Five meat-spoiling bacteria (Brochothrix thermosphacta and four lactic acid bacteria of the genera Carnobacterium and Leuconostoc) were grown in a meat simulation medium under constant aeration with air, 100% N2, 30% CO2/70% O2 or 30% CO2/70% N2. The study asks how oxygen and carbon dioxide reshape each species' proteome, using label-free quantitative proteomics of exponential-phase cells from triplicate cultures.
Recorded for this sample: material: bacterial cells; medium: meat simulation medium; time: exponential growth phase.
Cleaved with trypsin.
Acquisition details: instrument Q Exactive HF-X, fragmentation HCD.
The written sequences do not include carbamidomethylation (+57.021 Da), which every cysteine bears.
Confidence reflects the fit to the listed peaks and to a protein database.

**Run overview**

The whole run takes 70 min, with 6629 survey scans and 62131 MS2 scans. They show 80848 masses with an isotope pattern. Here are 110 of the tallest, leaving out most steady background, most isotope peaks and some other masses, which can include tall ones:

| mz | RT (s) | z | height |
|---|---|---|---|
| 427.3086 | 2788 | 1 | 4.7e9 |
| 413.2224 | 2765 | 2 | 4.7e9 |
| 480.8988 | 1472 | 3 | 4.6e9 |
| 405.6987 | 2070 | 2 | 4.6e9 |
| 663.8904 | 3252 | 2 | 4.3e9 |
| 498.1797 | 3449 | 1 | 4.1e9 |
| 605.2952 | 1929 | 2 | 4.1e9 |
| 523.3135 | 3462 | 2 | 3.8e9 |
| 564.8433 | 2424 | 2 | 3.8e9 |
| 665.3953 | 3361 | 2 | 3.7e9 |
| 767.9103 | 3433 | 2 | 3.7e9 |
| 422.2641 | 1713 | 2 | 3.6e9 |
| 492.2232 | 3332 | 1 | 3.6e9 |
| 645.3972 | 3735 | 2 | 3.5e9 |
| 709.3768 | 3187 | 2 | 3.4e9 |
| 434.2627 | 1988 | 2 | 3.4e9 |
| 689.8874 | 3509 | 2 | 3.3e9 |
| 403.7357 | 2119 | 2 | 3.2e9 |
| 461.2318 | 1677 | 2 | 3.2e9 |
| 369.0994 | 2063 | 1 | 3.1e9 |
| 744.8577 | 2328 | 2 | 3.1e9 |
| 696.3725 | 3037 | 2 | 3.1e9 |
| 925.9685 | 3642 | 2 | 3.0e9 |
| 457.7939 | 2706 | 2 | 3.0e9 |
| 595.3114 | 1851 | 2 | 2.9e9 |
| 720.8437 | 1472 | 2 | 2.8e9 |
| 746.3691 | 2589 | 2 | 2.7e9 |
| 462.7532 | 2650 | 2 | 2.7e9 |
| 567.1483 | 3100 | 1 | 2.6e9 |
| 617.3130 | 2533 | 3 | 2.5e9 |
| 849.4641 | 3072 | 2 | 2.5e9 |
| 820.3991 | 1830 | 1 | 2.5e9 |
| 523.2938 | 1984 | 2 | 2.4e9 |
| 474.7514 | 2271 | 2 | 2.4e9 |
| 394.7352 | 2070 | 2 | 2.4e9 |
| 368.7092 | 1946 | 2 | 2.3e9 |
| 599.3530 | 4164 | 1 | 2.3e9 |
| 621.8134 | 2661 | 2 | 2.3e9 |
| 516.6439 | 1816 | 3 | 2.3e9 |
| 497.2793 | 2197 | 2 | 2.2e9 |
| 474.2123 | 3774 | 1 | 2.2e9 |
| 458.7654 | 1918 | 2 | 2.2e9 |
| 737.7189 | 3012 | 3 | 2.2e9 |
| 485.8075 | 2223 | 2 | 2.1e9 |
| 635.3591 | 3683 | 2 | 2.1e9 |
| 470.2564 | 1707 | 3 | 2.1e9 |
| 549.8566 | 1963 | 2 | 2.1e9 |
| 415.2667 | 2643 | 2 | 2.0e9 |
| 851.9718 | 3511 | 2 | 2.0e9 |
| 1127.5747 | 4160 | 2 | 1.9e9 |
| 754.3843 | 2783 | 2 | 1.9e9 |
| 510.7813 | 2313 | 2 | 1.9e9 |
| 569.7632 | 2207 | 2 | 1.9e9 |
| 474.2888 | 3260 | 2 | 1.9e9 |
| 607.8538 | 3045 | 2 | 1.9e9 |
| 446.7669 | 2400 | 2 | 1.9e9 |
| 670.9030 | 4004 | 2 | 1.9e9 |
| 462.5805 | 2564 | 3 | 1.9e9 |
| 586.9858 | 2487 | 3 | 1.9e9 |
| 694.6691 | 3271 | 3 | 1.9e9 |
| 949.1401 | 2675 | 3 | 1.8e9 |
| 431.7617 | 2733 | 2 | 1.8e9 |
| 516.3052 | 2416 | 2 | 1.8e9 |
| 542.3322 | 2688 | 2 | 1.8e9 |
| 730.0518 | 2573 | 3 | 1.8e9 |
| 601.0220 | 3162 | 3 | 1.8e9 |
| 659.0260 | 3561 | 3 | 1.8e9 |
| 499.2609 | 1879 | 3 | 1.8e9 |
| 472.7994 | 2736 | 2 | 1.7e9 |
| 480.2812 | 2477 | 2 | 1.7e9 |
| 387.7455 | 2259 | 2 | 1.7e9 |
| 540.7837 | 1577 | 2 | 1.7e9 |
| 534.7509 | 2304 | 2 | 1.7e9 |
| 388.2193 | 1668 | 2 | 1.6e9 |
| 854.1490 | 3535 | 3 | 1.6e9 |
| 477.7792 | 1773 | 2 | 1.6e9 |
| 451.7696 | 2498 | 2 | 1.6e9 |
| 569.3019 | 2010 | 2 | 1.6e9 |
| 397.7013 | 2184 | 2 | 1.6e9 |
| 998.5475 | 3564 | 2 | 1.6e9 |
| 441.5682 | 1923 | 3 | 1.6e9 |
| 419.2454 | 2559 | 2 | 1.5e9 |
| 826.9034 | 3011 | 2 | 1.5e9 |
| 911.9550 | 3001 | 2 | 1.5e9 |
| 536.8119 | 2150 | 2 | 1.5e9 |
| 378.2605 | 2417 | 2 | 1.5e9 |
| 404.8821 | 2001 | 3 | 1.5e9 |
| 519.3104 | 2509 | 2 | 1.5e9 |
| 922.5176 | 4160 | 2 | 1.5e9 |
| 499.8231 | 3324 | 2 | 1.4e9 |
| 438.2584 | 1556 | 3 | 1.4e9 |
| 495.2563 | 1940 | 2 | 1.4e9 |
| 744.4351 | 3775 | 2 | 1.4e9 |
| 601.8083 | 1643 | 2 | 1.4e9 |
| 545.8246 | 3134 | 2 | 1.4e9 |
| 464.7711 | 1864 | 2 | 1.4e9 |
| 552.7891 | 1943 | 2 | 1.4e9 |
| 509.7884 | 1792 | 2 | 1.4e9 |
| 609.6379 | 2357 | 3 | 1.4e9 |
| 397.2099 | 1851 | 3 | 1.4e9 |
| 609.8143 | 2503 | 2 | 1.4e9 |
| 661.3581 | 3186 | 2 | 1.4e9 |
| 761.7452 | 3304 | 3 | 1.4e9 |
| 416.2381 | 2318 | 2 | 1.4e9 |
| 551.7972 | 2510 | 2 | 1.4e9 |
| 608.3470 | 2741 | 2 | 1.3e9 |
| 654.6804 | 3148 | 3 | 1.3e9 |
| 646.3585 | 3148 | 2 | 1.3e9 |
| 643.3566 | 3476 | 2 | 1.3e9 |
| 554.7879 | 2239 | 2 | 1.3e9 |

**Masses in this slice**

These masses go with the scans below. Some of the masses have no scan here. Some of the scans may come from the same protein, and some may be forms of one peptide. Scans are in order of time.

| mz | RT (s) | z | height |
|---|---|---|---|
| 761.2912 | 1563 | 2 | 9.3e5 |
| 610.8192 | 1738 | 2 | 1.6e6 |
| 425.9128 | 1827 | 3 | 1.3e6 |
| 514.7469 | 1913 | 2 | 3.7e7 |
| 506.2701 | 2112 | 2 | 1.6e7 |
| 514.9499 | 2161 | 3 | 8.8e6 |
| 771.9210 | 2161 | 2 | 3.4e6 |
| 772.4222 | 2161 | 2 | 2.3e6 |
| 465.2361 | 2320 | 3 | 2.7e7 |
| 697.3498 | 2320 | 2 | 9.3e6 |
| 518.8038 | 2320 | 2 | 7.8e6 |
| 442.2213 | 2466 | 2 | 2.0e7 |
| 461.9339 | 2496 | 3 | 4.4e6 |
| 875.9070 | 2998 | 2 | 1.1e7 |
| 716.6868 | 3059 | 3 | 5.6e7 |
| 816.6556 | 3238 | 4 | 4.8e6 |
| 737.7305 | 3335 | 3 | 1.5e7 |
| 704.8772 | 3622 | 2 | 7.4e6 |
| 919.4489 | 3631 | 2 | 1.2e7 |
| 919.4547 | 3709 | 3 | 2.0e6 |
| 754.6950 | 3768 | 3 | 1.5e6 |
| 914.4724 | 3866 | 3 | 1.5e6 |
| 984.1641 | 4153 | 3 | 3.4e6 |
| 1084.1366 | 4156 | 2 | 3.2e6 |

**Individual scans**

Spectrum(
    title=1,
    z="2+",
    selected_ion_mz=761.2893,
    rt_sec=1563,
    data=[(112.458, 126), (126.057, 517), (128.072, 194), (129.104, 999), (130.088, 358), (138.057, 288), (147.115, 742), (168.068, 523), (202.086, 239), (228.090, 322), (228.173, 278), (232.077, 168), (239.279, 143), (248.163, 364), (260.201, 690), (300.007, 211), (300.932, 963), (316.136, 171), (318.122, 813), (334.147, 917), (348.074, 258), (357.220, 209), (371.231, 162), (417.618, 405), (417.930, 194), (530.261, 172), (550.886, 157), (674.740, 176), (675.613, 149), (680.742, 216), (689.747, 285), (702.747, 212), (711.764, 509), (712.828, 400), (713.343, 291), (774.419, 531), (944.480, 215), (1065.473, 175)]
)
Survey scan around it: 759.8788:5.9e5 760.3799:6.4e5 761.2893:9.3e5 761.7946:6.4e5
Explained peaks: none
Best hit: no reliable match

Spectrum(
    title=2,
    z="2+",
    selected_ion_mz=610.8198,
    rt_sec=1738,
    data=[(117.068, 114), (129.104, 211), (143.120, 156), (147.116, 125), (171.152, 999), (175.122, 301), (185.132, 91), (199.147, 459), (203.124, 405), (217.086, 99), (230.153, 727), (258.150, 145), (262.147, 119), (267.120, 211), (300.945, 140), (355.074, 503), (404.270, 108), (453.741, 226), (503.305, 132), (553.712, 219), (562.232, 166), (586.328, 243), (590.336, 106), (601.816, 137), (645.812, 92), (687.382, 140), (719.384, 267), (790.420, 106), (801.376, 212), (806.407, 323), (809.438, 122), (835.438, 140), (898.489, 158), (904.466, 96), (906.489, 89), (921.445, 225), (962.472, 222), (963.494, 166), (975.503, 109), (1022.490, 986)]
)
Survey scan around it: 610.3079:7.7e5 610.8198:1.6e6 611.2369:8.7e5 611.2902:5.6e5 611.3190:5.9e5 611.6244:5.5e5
Explained peaks:
* 175.122 = y1
* 503.305 = y4
* 719.384 = y6
* 806.407 = y7
* 921.445 = y8
* 1022.490 = y9
* 199.147 = b2
* 171.152 = a2
* 601.816 = precursor-H2O 2+
Best hit: VVTDSSEIQSR, probability 99%
Source protein: DUF4947 domain-containing protein (RAK27_04115, A0AAW9K3M5)

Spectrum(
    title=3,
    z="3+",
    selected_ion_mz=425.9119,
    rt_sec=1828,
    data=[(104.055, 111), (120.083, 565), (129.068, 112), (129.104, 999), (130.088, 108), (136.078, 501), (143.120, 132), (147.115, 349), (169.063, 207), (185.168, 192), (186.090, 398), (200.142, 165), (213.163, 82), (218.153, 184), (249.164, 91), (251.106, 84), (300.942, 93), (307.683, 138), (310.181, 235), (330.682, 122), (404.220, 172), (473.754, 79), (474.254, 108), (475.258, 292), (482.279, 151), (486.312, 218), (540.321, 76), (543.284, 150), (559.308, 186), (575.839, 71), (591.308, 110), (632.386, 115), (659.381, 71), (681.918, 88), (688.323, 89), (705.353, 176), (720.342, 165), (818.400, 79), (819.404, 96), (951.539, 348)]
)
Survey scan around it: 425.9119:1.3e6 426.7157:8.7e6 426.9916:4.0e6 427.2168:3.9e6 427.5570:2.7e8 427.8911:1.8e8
Explained peaks:
* 486.312 = y4
* 307.683 = y5 2+
* 249.164 = a2
* 136.078 = imm Y
Best hit: YLKEQQPTIR, probability 60%; else PRGVTSFDVVAK, probability 5%
The evidence is split between these peptides.
Source protein: Cysteine synthase family protein (RAK27_14280, A0AAW9K1U9), if the peptide is right

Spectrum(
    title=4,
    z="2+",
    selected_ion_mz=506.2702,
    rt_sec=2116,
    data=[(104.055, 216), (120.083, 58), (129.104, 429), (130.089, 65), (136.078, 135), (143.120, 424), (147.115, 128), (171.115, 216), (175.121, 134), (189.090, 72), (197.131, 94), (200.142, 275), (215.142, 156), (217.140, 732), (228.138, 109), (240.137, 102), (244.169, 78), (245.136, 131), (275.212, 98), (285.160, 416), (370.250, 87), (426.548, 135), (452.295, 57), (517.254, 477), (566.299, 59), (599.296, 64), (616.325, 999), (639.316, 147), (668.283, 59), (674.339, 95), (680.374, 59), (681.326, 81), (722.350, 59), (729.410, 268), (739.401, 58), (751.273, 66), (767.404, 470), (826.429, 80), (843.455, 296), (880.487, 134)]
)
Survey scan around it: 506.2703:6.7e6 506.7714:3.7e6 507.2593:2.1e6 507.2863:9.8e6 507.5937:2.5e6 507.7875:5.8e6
Explained peaks:
* 147.115 = y1
* 275.212 = y2
* 680.374 = y5
* 767.404 = y6
* 880.487 = y7
* 245.136 = b2
* 129.104 = y1-H2O
* 130.089 = y1-NH3
* 217.140 = a2
* 104.055 = imm M
* 120.083 = imm F
Best hit: MLSFEEKK, probability 99%
Source protein: Phage protein (RAK27_12045, A0AAW9K823)

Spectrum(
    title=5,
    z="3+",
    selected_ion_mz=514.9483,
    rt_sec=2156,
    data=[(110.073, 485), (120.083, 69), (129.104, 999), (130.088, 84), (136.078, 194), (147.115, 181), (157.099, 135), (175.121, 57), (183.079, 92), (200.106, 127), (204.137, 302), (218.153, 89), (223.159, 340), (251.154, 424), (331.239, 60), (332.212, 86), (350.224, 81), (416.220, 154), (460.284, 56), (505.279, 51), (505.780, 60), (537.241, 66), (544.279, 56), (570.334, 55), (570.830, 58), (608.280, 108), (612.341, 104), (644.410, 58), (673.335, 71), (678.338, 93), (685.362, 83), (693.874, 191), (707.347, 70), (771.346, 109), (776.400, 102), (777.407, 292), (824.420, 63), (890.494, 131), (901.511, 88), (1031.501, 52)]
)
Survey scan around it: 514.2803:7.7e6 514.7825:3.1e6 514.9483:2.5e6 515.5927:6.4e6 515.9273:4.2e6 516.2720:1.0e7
Explained peaks:
* 147.115 = y1
* 218.153 = y2
* 331.239 = y3
* 460.284 = y4
* 644.410 = y6
* 901.511 = y8
* 693.874 = y12 2+
* 157.099 = b2
* 130.088 = y1-NH3
* 570.334 = y10-H2O 2+
* 570.830 = y10-NH3 2+
* 685.362 = y12-NH3 2+
* 129.104 = a2
Best hit: GVNDQKEQALELAK, probability 99%
Source protein: Probable dual-specificity RNA methyltransferase RlmN (rlmN, A0AAW9K3E4)
Probably mixed in: AQADKFLYANEM[Oxidation]K (3+), giving b2 200.106, y4 537.241, y5 608.280, y6 771.346, y8 1031.501

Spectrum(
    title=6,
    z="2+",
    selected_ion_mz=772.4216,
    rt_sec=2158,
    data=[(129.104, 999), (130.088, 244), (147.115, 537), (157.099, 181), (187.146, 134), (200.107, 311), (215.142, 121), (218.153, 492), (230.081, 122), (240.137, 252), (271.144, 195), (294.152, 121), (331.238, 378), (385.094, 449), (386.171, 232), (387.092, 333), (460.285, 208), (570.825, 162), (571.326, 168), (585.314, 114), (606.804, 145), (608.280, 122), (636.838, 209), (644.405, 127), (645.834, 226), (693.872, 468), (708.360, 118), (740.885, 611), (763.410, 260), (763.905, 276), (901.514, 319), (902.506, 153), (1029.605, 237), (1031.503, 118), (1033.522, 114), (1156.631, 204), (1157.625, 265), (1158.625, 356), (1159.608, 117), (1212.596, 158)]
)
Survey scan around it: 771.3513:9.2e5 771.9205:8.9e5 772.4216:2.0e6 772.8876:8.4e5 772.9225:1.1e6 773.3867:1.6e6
Explained peaks:
* 147.115 = y1
* 218.153 = y2
* 331.238 = y3
* 460.285 = y4
* 644.405 = y6
* 901.514 = y8
* 1029.605 = y9
* 693.872 = y12 2+
* 157.099 = b2
* 271.144 = b3
* 386.171 = b4
* 1212.596 = b11
* 606.804 = b11 2+
* 130.088 = y1-NH3
* 570.825 = y10-NH3 2+
* 129.104 = a2
* 763.410 = precursor-NH3 2+
* 200.107 = int. QA
* 230.081 = int. ND
* 571.326 = y10-NH3 2+ M+1
* 763.905 = precursor-NH3 2+ M+1
Best hit: GVNDQKEQALELAK with an M+1 precursor, probability 99%
Source protein: Probable dual-specificity RNA methyltransferase RlmN (rlmN, A0AAW9K3E4)

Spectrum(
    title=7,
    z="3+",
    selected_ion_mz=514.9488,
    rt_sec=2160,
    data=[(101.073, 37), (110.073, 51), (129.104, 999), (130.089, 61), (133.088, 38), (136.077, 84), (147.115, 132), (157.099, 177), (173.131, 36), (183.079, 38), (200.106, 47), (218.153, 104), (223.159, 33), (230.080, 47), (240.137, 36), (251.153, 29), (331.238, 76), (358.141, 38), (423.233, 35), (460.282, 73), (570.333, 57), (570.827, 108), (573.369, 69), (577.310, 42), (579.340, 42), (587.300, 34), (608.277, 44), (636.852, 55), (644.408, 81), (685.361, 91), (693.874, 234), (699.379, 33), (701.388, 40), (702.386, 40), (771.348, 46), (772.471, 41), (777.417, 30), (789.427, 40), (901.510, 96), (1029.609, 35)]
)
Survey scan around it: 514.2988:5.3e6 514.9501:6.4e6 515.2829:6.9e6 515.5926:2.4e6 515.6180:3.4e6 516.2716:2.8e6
Same precursor as scan 5 and at about the same time. The peaks in common include scan 5's b2, y1, y2, y3, y4, y6, y8 and y12 2+.
Explained peaks:
* 147.115 = y1
* 218.153 = y2
* 331.238 = y3
* 460.282 = y4
* 573.369 = y5
* 644.408 = y6
* 772.471 = y7
* 901.510 = y8
* 1029.609 = y9
* 579.340 = y10 2+
* 636.852 = y11 2+
* 693.874 = y12 2+
* 157.099 = b2
* 130.089 = y1-NH3
* 570.333 = y10-H2O 2+
* 570.827 = y10-NH3 2+
* 685.361 = y12-NH3 2+
* 129.104 = a2
* 200.106 = int. QA
* 230.080 = int. ND
* 358.141 = int. NDQ
* 101.073 = imm Q
Best hit: GVNDQKEQALELAK, probability 99%
Source protein: Probable dual-specificity RNA methyltransferase RlmN (rlmN, A0AAW9K3E4)

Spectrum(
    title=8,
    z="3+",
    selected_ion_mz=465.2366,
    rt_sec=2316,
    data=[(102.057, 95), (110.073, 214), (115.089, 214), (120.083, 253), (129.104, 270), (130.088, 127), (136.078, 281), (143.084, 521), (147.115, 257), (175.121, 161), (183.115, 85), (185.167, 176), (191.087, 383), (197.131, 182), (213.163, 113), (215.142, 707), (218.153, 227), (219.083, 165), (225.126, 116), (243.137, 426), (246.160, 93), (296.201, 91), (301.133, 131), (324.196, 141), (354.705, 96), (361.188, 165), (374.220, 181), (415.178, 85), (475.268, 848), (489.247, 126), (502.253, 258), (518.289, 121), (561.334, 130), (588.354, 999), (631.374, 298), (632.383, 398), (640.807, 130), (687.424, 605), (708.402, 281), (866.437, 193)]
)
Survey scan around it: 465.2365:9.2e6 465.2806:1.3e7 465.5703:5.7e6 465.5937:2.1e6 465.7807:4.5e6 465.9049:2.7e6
Explained peaks:
* 147.115 = y1
* 218.153 = y2
* 866.437 = y8
* 502.253 = y9 2+
* 640.807 = y11 2+
* 129.104 = y1-H2O
* 130.088 = y1-NH3
* 102.057 = imm E
* 110.073 = imm H
* 120.083 = imm F
* 136.078 = imm Y
Best hit: LNYHFEDSAVAK, probability 90%
Source protein: Phage protein (RAK27_12045, A0AAW9K823)

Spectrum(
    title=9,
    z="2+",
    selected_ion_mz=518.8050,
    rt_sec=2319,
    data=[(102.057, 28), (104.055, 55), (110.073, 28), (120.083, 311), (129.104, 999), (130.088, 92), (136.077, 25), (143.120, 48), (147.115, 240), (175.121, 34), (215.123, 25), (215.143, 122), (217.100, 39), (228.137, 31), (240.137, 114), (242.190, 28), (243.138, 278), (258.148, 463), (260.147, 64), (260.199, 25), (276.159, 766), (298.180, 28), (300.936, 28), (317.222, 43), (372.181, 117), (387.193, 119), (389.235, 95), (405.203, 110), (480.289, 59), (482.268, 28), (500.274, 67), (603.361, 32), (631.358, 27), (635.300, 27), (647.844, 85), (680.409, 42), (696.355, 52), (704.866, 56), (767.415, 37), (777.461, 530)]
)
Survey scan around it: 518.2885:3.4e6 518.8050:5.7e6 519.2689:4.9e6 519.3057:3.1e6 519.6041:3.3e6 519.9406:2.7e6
Explained peaks:
* 147.115 = y1
* 260.199 = y2
* 317.222 = y3
* 480.289 = y4
* 680.409 = y6
* 777.461 = y7
* 389.235 = y7 2+
* 260.147 = b2
* 129.104 = y1-H2O
* 130.088 = y1-NH3
* 242.190 = y2-H2O
* 298.180 = int. PSI
* 631.358 = int. PSIYGL
* 104.055 = imm M
* 136.077 = imm Y
Best hit: MKPSIYGLK, probability 99%
Source protein: Probable dual-specificity RNA methyltransferase RlmN (rlmN, A0AAW9K3E4)

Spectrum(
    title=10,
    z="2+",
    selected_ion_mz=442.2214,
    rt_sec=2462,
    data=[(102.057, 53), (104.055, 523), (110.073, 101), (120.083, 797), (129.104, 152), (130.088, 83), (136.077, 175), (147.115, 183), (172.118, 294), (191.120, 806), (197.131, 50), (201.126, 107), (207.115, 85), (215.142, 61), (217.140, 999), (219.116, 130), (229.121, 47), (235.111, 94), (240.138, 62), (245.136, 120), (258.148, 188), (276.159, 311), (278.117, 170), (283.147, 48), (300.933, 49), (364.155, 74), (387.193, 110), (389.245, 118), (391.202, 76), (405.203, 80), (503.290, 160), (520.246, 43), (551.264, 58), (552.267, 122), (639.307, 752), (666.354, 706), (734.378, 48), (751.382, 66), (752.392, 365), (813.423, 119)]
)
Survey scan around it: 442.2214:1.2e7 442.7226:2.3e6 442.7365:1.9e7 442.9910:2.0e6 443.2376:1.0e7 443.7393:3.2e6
Relative to scan 4, this peptide measures about 128.10 Da lighter. Recurring here: that scan's b2 and y1. Moved by the same mass: that scan's y6 to 639.307 (y5 here), y7 to 752.392 (y6 here).
Explained peaks:
* 147.115 = y1
* 276.159 = y2
* 405.203 = y3
* 639.307 = y5
* 752.392 = y6
* 245.136 = b2
* 129.104 = y1-H2O
* 130.088 = y1-NH3
* 258.148 = y2-H2O
* 387.193 = y3-H2O
* 734.378 = y6-H2O
* 217.140 = a2
* 201.126 = int. LS
* 207.115 = int. SF-CO
* 235.111 = int. SF
* 364.155 = int. SFE
* 102.057 = imm E
* 104.055 = imm M
* 120.083 = imm F
Best hit: MLSFEEK, probability 99%
Source protein: Phage protein (RAK27_12045, A0AAW9K823)
Probably mixed in: AFYNLEK (2+), giving b2 219.116, y3 389.245, y4 503.290, y5 666.354, y6 813.423

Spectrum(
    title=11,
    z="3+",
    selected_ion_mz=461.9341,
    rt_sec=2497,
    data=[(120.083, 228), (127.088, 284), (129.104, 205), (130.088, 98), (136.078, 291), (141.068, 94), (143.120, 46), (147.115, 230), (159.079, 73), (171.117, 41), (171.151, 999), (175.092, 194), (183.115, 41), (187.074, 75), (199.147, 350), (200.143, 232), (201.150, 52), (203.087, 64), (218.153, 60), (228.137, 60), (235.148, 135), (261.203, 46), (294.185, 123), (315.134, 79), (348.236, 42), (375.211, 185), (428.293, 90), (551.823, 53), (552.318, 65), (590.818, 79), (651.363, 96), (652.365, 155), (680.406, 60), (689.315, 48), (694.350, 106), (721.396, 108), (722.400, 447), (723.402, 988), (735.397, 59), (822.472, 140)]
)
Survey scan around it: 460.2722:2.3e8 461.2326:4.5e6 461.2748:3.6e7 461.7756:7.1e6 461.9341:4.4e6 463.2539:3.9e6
Explained peaks:
* 147.115 = y1
* 680.406 = y5
* 130.088 = y1-NH3
* 551.823 = y9-H2O 2+
* 552.318 = y9-NH3 2+
* 235.148 = a2
* 136.078 = imm Y
Best hit: YVQQAIEYLKK with an M+1 precursor, probability 40%
Source protein: Phage protein (RAK27_12045, A0AAW9K823), if the peptide is right

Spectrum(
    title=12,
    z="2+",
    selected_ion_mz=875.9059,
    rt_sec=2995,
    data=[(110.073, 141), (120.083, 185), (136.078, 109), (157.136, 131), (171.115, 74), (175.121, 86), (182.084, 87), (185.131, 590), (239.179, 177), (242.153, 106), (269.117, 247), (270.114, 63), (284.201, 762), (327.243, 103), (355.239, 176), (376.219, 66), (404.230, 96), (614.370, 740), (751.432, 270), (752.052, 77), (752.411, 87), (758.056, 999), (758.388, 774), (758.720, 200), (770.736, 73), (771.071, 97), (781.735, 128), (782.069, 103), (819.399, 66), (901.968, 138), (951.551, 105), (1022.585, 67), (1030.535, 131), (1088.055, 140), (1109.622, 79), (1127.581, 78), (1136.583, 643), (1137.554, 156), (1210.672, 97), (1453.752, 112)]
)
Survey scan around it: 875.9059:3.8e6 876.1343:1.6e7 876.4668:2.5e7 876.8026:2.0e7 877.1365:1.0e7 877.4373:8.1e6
Explained peaks:
* 182.084 = y1
* 269.117 = y2
* 120.083 = imm F
* 136.078 = imm Y
Best hit: TKEAAEGYLADEGFSY, probability 60%
Source protein: Phage protein (RAK27_12045, A0AAW9K823), if the peptide is right

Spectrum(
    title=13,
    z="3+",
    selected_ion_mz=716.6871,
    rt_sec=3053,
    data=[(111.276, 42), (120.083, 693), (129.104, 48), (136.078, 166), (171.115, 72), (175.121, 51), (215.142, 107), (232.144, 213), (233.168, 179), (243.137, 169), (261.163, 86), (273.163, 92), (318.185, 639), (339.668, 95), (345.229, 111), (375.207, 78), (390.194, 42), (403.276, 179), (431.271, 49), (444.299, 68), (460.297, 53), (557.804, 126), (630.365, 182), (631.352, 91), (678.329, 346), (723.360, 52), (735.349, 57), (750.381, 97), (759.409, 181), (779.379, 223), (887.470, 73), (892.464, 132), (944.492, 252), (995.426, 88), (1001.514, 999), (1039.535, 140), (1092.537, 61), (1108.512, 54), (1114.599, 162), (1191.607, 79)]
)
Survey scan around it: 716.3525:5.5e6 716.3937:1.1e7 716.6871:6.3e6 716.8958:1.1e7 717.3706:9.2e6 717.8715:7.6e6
Explained peaks:
* 175.121 = y1
* 779.379 = b6
* 390.194 = b6 2+
* 892.464 = b7
* 1191.607 = b10
* 120.083 = imm F
* 136.078 = imm Y
Best hit: QSRLYMIELGNEFYDNR, probability 30%
Source protein: DUF3173 domain-containing protein (MX635_00710, A0AAW8R7S1), if the peptide is right

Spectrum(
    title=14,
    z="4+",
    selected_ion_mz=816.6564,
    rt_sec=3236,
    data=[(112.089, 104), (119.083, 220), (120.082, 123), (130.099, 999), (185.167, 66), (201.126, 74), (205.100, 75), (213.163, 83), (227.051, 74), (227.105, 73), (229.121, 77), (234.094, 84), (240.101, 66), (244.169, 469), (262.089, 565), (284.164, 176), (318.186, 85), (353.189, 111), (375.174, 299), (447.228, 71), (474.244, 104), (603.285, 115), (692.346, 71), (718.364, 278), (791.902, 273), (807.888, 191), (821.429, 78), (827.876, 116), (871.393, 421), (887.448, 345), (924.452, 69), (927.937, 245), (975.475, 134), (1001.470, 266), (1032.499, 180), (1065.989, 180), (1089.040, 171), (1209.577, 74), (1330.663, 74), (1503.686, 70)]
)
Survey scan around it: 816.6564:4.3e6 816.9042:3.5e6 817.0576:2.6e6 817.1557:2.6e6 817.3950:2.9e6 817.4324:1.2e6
Explained peaks:
* 244.169 = y2
* 821.429 = y7
* 975.475 = y19 2+
* 1032.499 = y20 2+
* 1089.040 = y21 2+
* 1330.663 = y26 2+
* 887.448 = y26 3+
* 262.089 = b2
* 375.174 = b3
* 474.244 = b4
* 603.285 = b5
* 234.094 = a2
* 120.082 = imm F
Best hit: TCIVEPEGSILNGGPAHGHDTEGIGMEFIPK with an M+1 precursor, probability 90%
Source protein: Cysteine synthase family protein (RAK27_14280, A0AAW9K1U9)

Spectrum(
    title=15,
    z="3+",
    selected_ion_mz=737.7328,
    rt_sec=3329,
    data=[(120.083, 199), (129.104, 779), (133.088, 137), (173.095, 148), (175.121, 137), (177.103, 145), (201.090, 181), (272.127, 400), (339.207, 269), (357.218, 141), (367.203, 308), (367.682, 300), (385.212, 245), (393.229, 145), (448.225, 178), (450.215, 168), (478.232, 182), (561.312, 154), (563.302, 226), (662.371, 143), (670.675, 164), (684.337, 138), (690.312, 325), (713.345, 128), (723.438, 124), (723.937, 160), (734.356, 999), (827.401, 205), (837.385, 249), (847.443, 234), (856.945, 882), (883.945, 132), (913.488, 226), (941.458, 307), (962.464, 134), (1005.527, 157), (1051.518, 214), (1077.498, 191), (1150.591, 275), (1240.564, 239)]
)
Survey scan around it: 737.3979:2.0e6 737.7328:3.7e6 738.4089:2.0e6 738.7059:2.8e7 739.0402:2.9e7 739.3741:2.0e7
Explained peaks:
* 175.121 = y1
* 478.232 = y4
* 690.312 = y6
* 837.385 = y7
* 1051.518 = y9
* 1150.591 = y10
* 856.945 = y16 2+
* 913.488 = y17 2+
* 201.090 = b2
* 272.127 = b3
* 385.212 = b4
* 367.203 = b4-H2O
* 173.095 = a2
* 357.218 = a4
* 339.207 = int. LPAG
* 450.215 = int. PAGSH
* 563.302 = int. PAGSHI
* 120.083 = imm F
Best hit: EAALLPAGSHIVTIFPDSSER with an M+1 precursor, probability 99%
Source protein: Cysteine synthase family protein (RAK27_14280, A0AAW9K1U9)

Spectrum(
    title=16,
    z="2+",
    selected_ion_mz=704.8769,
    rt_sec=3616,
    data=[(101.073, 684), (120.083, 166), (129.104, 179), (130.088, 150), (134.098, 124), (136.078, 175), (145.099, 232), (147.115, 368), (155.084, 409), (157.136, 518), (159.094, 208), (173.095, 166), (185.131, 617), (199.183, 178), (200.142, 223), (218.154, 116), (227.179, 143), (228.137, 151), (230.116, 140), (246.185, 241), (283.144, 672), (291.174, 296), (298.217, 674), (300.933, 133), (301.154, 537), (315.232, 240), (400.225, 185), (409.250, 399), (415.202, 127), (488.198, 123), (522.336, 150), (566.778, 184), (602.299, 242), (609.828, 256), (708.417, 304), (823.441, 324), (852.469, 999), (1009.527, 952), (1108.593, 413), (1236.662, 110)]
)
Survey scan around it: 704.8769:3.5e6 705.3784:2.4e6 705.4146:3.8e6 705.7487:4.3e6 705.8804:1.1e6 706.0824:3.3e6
Explained peaks:
* 147.115 = y1
* 246.185 = y2
* 409.250 = y3
* 522.336 = y4
* 708.417 = y5
* 823.441 = y6
* 1009.527 = y7
* 1108.593 = y8
* 1236.662 = y9
* 173.095 = b2
* 301.154 = b3
* 400.225 = b4
* 129.104 = y1-H2O
* 130.088 = y1-NH3
* 609.828 = y9-H2O 2+
* 155.084 = b2-H2O
* 283.144 = b3-H2O
* 145.099 = a2
* 200.142 = int. QV-CO
* 228.137 = int. QV
* 230.116 = int. TQ
* 415.202 = int. DWL
* 488.198 = int. WDW
* 101.073 = imm Q
* 136.078 = imm Y
* 159.094 = imm W
Best hit: ATQVWDWLYVK, probability 99%
Source protein: Probable dual-specificity RNA methyltransferase RlmN (rlmN, A0AAW9K3E4)

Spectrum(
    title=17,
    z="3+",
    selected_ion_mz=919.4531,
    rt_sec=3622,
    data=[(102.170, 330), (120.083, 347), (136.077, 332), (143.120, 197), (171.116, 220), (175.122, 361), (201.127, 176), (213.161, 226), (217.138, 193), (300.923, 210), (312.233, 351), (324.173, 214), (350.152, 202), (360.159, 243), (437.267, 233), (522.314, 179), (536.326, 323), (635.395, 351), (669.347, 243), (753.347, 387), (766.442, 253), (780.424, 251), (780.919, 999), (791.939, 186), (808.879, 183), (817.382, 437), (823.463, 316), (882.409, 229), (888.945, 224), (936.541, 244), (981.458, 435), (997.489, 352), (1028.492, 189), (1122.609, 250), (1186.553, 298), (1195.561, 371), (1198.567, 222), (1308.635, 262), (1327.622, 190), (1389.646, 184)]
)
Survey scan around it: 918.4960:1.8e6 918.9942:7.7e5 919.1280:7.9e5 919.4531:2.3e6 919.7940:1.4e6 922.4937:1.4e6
Explained peaks:
* 175.122 = y1
* 522.314 = y4
* 669.347 = y5
* 997.489 = y8
* 1389.646 = y11
* 817.382 = y13 2+
* 324.173 = b3
* 536.326 = b5
* 635.395 = b6
* 766.442 = b7
* 823.463 = b8
* 936.541 = b9
* 1122.609 = b11
* 808.879 = y13-NH3 2+
* 312.233 = int. IVV
* 360.159 = int. PFD
* 120.083 = imm F
* 136.077 = imm Y
Best hit: VSHIVVMGIGEPFDNYDNVM[Oxidation]SFLR with an M+1 precursor, probability 90%
Source protein: Probable dual-specificity RNA methyltransferase RlmN (rlmN, A0AAW9K3E4)

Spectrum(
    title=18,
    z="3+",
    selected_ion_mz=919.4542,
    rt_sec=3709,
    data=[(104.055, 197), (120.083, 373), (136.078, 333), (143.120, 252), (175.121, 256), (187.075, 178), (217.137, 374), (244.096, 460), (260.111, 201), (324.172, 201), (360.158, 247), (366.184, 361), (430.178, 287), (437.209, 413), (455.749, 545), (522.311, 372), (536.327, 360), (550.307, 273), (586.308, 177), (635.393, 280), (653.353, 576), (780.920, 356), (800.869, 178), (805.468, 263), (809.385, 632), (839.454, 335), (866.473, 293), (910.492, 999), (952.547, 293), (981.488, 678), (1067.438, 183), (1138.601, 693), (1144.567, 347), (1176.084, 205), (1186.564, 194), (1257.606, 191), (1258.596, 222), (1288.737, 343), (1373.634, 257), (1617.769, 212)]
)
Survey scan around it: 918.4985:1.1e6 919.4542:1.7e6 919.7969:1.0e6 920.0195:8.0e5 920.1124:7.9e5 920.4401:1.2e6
Explained peaks:
* 175.121 = y1
* 522.311 = y4
* 653.353 = y5
* 866.473 = y7
* 981.488 = y8
* 1144.567 = y9
* 1258.596 = y10
* 1373.634 = y11
* 1617.769 = y13
* 809.385 = y13 2+
* 324.172 = b3
* 536.327 = b5
* 635.393 = b6
* 839.454 = b8
* 952.547 = b9
* 1138.601 = b11
* 800.869 = y13-NH3 2+
* 187.075 = int. GE
* 360.158 = int. PFD
* 104.055 = imm M
* 120.083 = imm F
* 136.078 = imm Y
Best hit: VSHIVVM[Oxidation]GIGEPFDNYDNVMSFLR with an M+1 precursor, probability 99%
Source protein: Probable dual-specificity RNA methyltransferase RlmN (rlmN, A0AAW9K3E4)

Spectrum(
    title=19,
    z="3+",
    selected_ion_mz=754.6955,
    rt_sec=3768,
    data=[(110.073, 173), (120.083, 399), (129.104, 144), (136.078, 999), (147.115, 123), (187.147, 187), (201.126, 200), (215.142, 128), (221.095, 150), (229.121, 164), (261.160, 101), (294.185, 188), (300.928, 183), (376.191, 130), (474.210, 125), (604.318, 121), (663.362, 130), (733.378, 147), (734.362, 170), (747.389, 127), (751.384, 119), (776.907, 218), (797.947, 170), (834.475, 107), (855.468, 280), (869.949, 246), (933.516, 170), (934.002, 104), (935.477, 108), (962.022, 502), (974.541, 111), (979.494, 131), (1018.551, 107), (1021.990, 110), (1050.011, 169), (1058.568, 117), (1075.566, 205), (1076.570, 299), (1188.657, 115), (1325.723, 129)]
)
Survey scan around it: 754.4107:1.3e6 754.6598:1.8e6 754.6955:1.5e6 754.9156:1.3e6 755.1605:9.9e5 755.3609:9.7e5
Explained peaks:
* 147.115 = y1
* 294.185 = y2
* 834.475 = y8
* 1058.568 = y10
* 733.378 = y13 2+
* 776.907 = y14 2+
* 869.949 = y15 2+
* 935.477 = y16 2+
* 1050.011 = y19 2+
* 221.095 = b2
* 129.104 = y1-H2O
* 110.073 = imm H
* 120.083 = imm F
* 136.078 = imm Y
Best hit: YGN[Deamidated]GMWSIYMSHGGLEAIFK, probability 90%
Source protein: Phage protein (RAK27_12045, A0AAW9K823)

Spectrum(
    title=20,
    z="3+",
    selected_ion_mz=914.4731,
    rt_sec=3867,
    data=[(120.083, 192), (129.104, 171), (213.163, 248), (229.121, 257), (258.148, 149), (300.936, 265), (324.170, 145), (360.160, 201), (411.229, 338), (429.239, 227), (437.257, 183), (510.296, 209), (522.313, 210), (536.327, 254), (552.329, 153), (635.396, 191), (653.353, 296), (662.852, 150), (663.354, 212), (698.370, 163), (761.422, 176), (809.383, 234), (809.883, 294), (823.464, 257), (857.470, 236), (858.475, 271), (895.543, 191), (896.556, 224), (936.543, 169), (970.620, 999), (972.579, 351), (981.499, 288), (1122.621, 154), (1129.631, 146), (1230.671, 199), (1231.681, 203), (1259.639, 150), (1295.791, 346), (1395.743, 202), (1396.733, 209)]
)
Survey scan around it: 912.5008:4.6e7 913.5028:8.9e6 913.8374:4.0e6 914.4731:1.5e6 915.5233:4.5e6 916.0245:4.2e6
Explained peaks:
* 522.313 = y4
* 653.353 = y5
* 981.499 = y8
* 809.383 = y13 2+
* 324.170 = b3
* 437.257 = b4
* 536.327 = b5
* 635.396 = b6
* 823.464 = b8
* 936.543 = b9
* 1122.621 = b11
* 360.160 = int. PFD
* 120.083 = imm F
* 809.883 = y13 2+ M+1
Best hit: VSHIVVMGIGEPFDNYDNVMSFLR with an M+2 precursor, probability 90%
Source protein: Probable dual-specificity RNA methyltransferase RlmN (rlmN, A0AAW9K3E4)

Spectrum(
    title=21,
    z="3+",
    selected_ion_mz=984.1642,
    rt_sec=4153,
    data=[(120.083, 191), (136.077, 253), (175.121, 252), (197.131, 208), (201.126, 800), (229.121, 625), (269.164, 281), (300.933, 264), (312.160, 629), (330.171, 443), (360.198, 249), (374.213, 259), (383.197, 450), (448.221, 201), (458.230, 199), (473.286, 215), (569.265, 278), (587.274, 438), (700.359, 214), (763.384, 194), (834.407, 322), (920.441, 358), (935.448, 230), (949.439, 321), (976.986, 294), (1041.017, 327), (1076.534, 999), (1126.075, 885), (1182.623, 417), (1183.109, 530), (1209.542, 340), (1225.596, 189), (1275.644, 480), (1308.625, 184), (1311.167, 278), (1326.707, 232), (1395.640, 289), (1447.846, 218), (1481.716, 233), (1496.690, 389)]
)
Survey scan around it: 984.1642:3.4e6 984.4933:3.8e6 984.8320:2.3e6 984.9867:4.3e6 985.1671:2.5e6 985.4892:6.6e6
Explained peaks:
* 175.121 = y1
* 448.221 = y4
* 834.407 = y7
* 949.439 = y8
* 1225.596 = y10
* 1481.716 = y12
* 920.441 = y15 2+
* 976.986 = y16 2+
* 1041.017 = y17 2+
* 1076.534 = y18 2+
* 1126.075 = y19 2+
* 1182.623 = y20 2+
* 1275.644 = y22 2+
* 1311.167 = y23 2+
* 229.121 = b2
* 330.171 = b3
* 458.230 = b5
* 587.274 = b6
* 700.359 = b7
* 312.160 = b3-H2O
* 383.197 = b4-H2O
* 569.265 = b6-H2O
* 201.126 = a2
* 136.077 = imm Y
Best hit: DLTAGEIVAQIMQVQQYLDEKETGDR, probability 99%
Source protein: Probable dual-specificity RNA methyltransferase RlmN (rlmN, A0AAW9K3E4)
Probably mixed in: VPYLTSVEMADFFAEHI (2+), giving b2 197.131, y2 269.164, b3 360.198, b4 473.286, y6 763.384, y10 1209.542, y12 1395.640, y13 1496.690

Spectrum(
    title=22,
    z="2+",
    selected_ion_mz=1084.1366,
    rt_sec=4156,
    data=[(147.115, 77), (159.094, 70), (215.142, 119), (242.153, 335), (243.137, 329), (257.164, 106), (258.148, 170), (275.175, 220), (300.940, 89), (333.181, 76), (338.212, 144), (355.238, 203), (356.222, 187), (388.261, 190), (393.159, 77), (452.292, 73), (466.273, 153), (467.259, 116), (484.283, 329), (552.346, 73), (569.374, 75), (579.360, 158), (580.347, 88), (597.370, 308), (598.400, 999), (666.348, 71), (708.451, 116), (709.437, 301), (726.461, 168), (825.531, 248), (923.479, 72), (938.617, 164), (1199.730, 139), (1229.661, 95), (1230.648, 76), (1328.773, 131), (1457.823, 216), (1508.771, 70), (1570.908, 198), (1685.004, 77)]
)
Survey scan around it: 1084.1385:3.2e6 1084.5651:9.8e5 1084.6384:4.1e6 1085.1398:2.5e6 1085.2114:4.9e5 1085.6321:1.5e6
Explained peaks:
* 147.115 = y1
* 275.175 = y2
* 388.261 = y3
* 598.400 = y5
* 726.461 = y6
* 825.531 = y7
* 938.617 = y8
* 1199.730 = y10
* 1328.773 = y11
* 1457.823 = y12
* 1570.908 = y13
* 243.137 = b2
* 356.222 = b3
* 484.283 = b4
* 597.370 = b5
* 1229.661 = b10
* 257.164 = y2-H2O
* 258.148 = y2-NH3
* 709.437 = y6-NH3
* 338.212 = b3-H2O
* 466.273 = b4-H2O
* 467.259 = b4-NH3
* 579.360 = b5-H2O
* 580.347 = b5-NH3
* 215.142 = a2
* 569.374 = a5
* 242.153 = int. IQ
* 355.238 = int. LIQ
* 452.292 = int. QPLI
Best hit: ELIQLLEENFIVQPLIQK, probability 99%
Source protein: Probable dual-specificity RNA methyltransferase RlmN (rlmN, A0AAW9K3E4)

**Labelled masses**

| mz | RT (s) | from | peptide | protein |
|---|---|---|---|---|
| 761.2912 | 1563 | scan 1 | unlabelled | - |
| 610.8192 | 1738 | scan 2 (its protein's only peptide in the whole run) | VVTDSSEIQSR | DUF4947 domain-containing protein (A0AAW9K3M5) (rests on one peptide) |
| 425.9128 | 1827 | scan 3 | YLKEQQPTIR (uncertain) | Cysteine synthase family protein (A0AAW9K1U9), if the peptide is right |
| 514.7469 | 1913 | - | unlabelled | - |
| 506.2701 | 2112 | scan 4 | MLSFEEKK | Phage protein (A0AAW9K823) |
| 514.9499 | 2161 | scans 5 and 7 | GVNDQKEQALELAK | rlmN |
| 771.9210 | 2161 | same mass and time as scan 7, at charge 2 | GVNDQKEQALELAK | rlmN |
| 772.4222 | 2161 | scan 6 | GVNDQKEQALELAK with an M+1 precursor | rlmN |
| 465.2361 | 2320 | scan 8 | LNYHFEDSAVAK | Phage protein (A0AAW9K823) |
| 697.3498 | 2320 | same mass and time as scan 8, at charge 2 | LNYHFEDSAVAK | Phage protein (A0AAW9K823) |
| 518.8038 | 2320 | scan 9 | MKPSIYGLK | rlmN |
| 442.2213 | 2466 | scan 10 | MLSFEEK | Phage protein (A0AAW9K823) |
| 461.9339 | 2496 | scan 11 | YVQQAIEYLKK with an M+1 precursor (only a guess) | Phage protein (A0AAW9K823), if the peptide is right |
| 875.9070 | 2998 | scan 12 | TKEAAEGYLADEGFSY (uncertain) | Phage protein (A0AAW9K823), if the peptide is right |
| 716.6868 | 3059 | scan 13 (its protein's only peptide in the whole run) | QSRLYMIELGNEFYDNR (only a guess) | DUF3173 domain-containing protein (A0AAW8R7S1), if the peptide is right (rests on one peptide) |
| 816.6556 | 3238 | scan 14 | TCIVEPEGSILNGGPAHGHDTEGIGMEFIPK with an M+1 precursor | Cysteine synthase family protein (A0AAW9K1U9) |
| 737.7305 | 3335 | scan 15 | EAALLPAGSHIVTIFPDSSER with an M+1 precursor | Cysteine synthase family protein (A0AAW9K1U9) |
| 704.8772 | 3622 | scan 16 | ATQVWDWLYVK | rlmN |
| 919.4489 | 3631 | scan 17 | VSHIVVMGIGEPFDNYDNVM[Oxidation]SFLR with an M+1 precursor | rlmN |
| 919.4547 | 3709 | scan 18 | VSHIVVM[Oxidation]GIGEPFDNYDNVMSFLR with an M+1 precursor | rlmN |
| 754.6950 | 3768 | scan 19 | YGN[Deamidated]GMWSIYMSHGGLEAIFK | Phage protein (A0AAW9K823) |
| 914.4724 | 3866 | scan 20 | VSHIVVMGIGEPFDNYDNVMSFLR with an M+2 precursor | rlmN |
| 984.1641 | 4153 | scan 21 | DLTAGEIVAQIMQVQQYLDEKETGDR | rlmN |
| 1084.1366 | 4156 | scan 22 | ELIQLLEENFIVQPLIQK | rlmN |

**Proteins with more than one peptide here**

- Scans 4, 8, 10 and 19: 4 peptides of Phage protein (RAK27_12045, A0AAW9K823). These scans cover residues 1-8, 27-38 and 117-136 of its 152 residues. Scans 11 and 12 may belong here too.
- Scans 5, 6, 7, 9, 16, 17, 18, 20, 21 and 22: 6 peptides of Probable dual-specificity RNA methyltransferase RlmN (rlmN, A0AAW9K3E4). These scans cover residues 2-10, 28-38, 52-69, 129-178 and 267-280 of its 356 residues.
- Scans 14 and 15: 2 peptides of Cysteine synthase family protein (RAK27_14280, A0AAW9K1U9). These scans cover residues 198-228 and 275-295 of its 303 residues. Scan 3 may belong here too.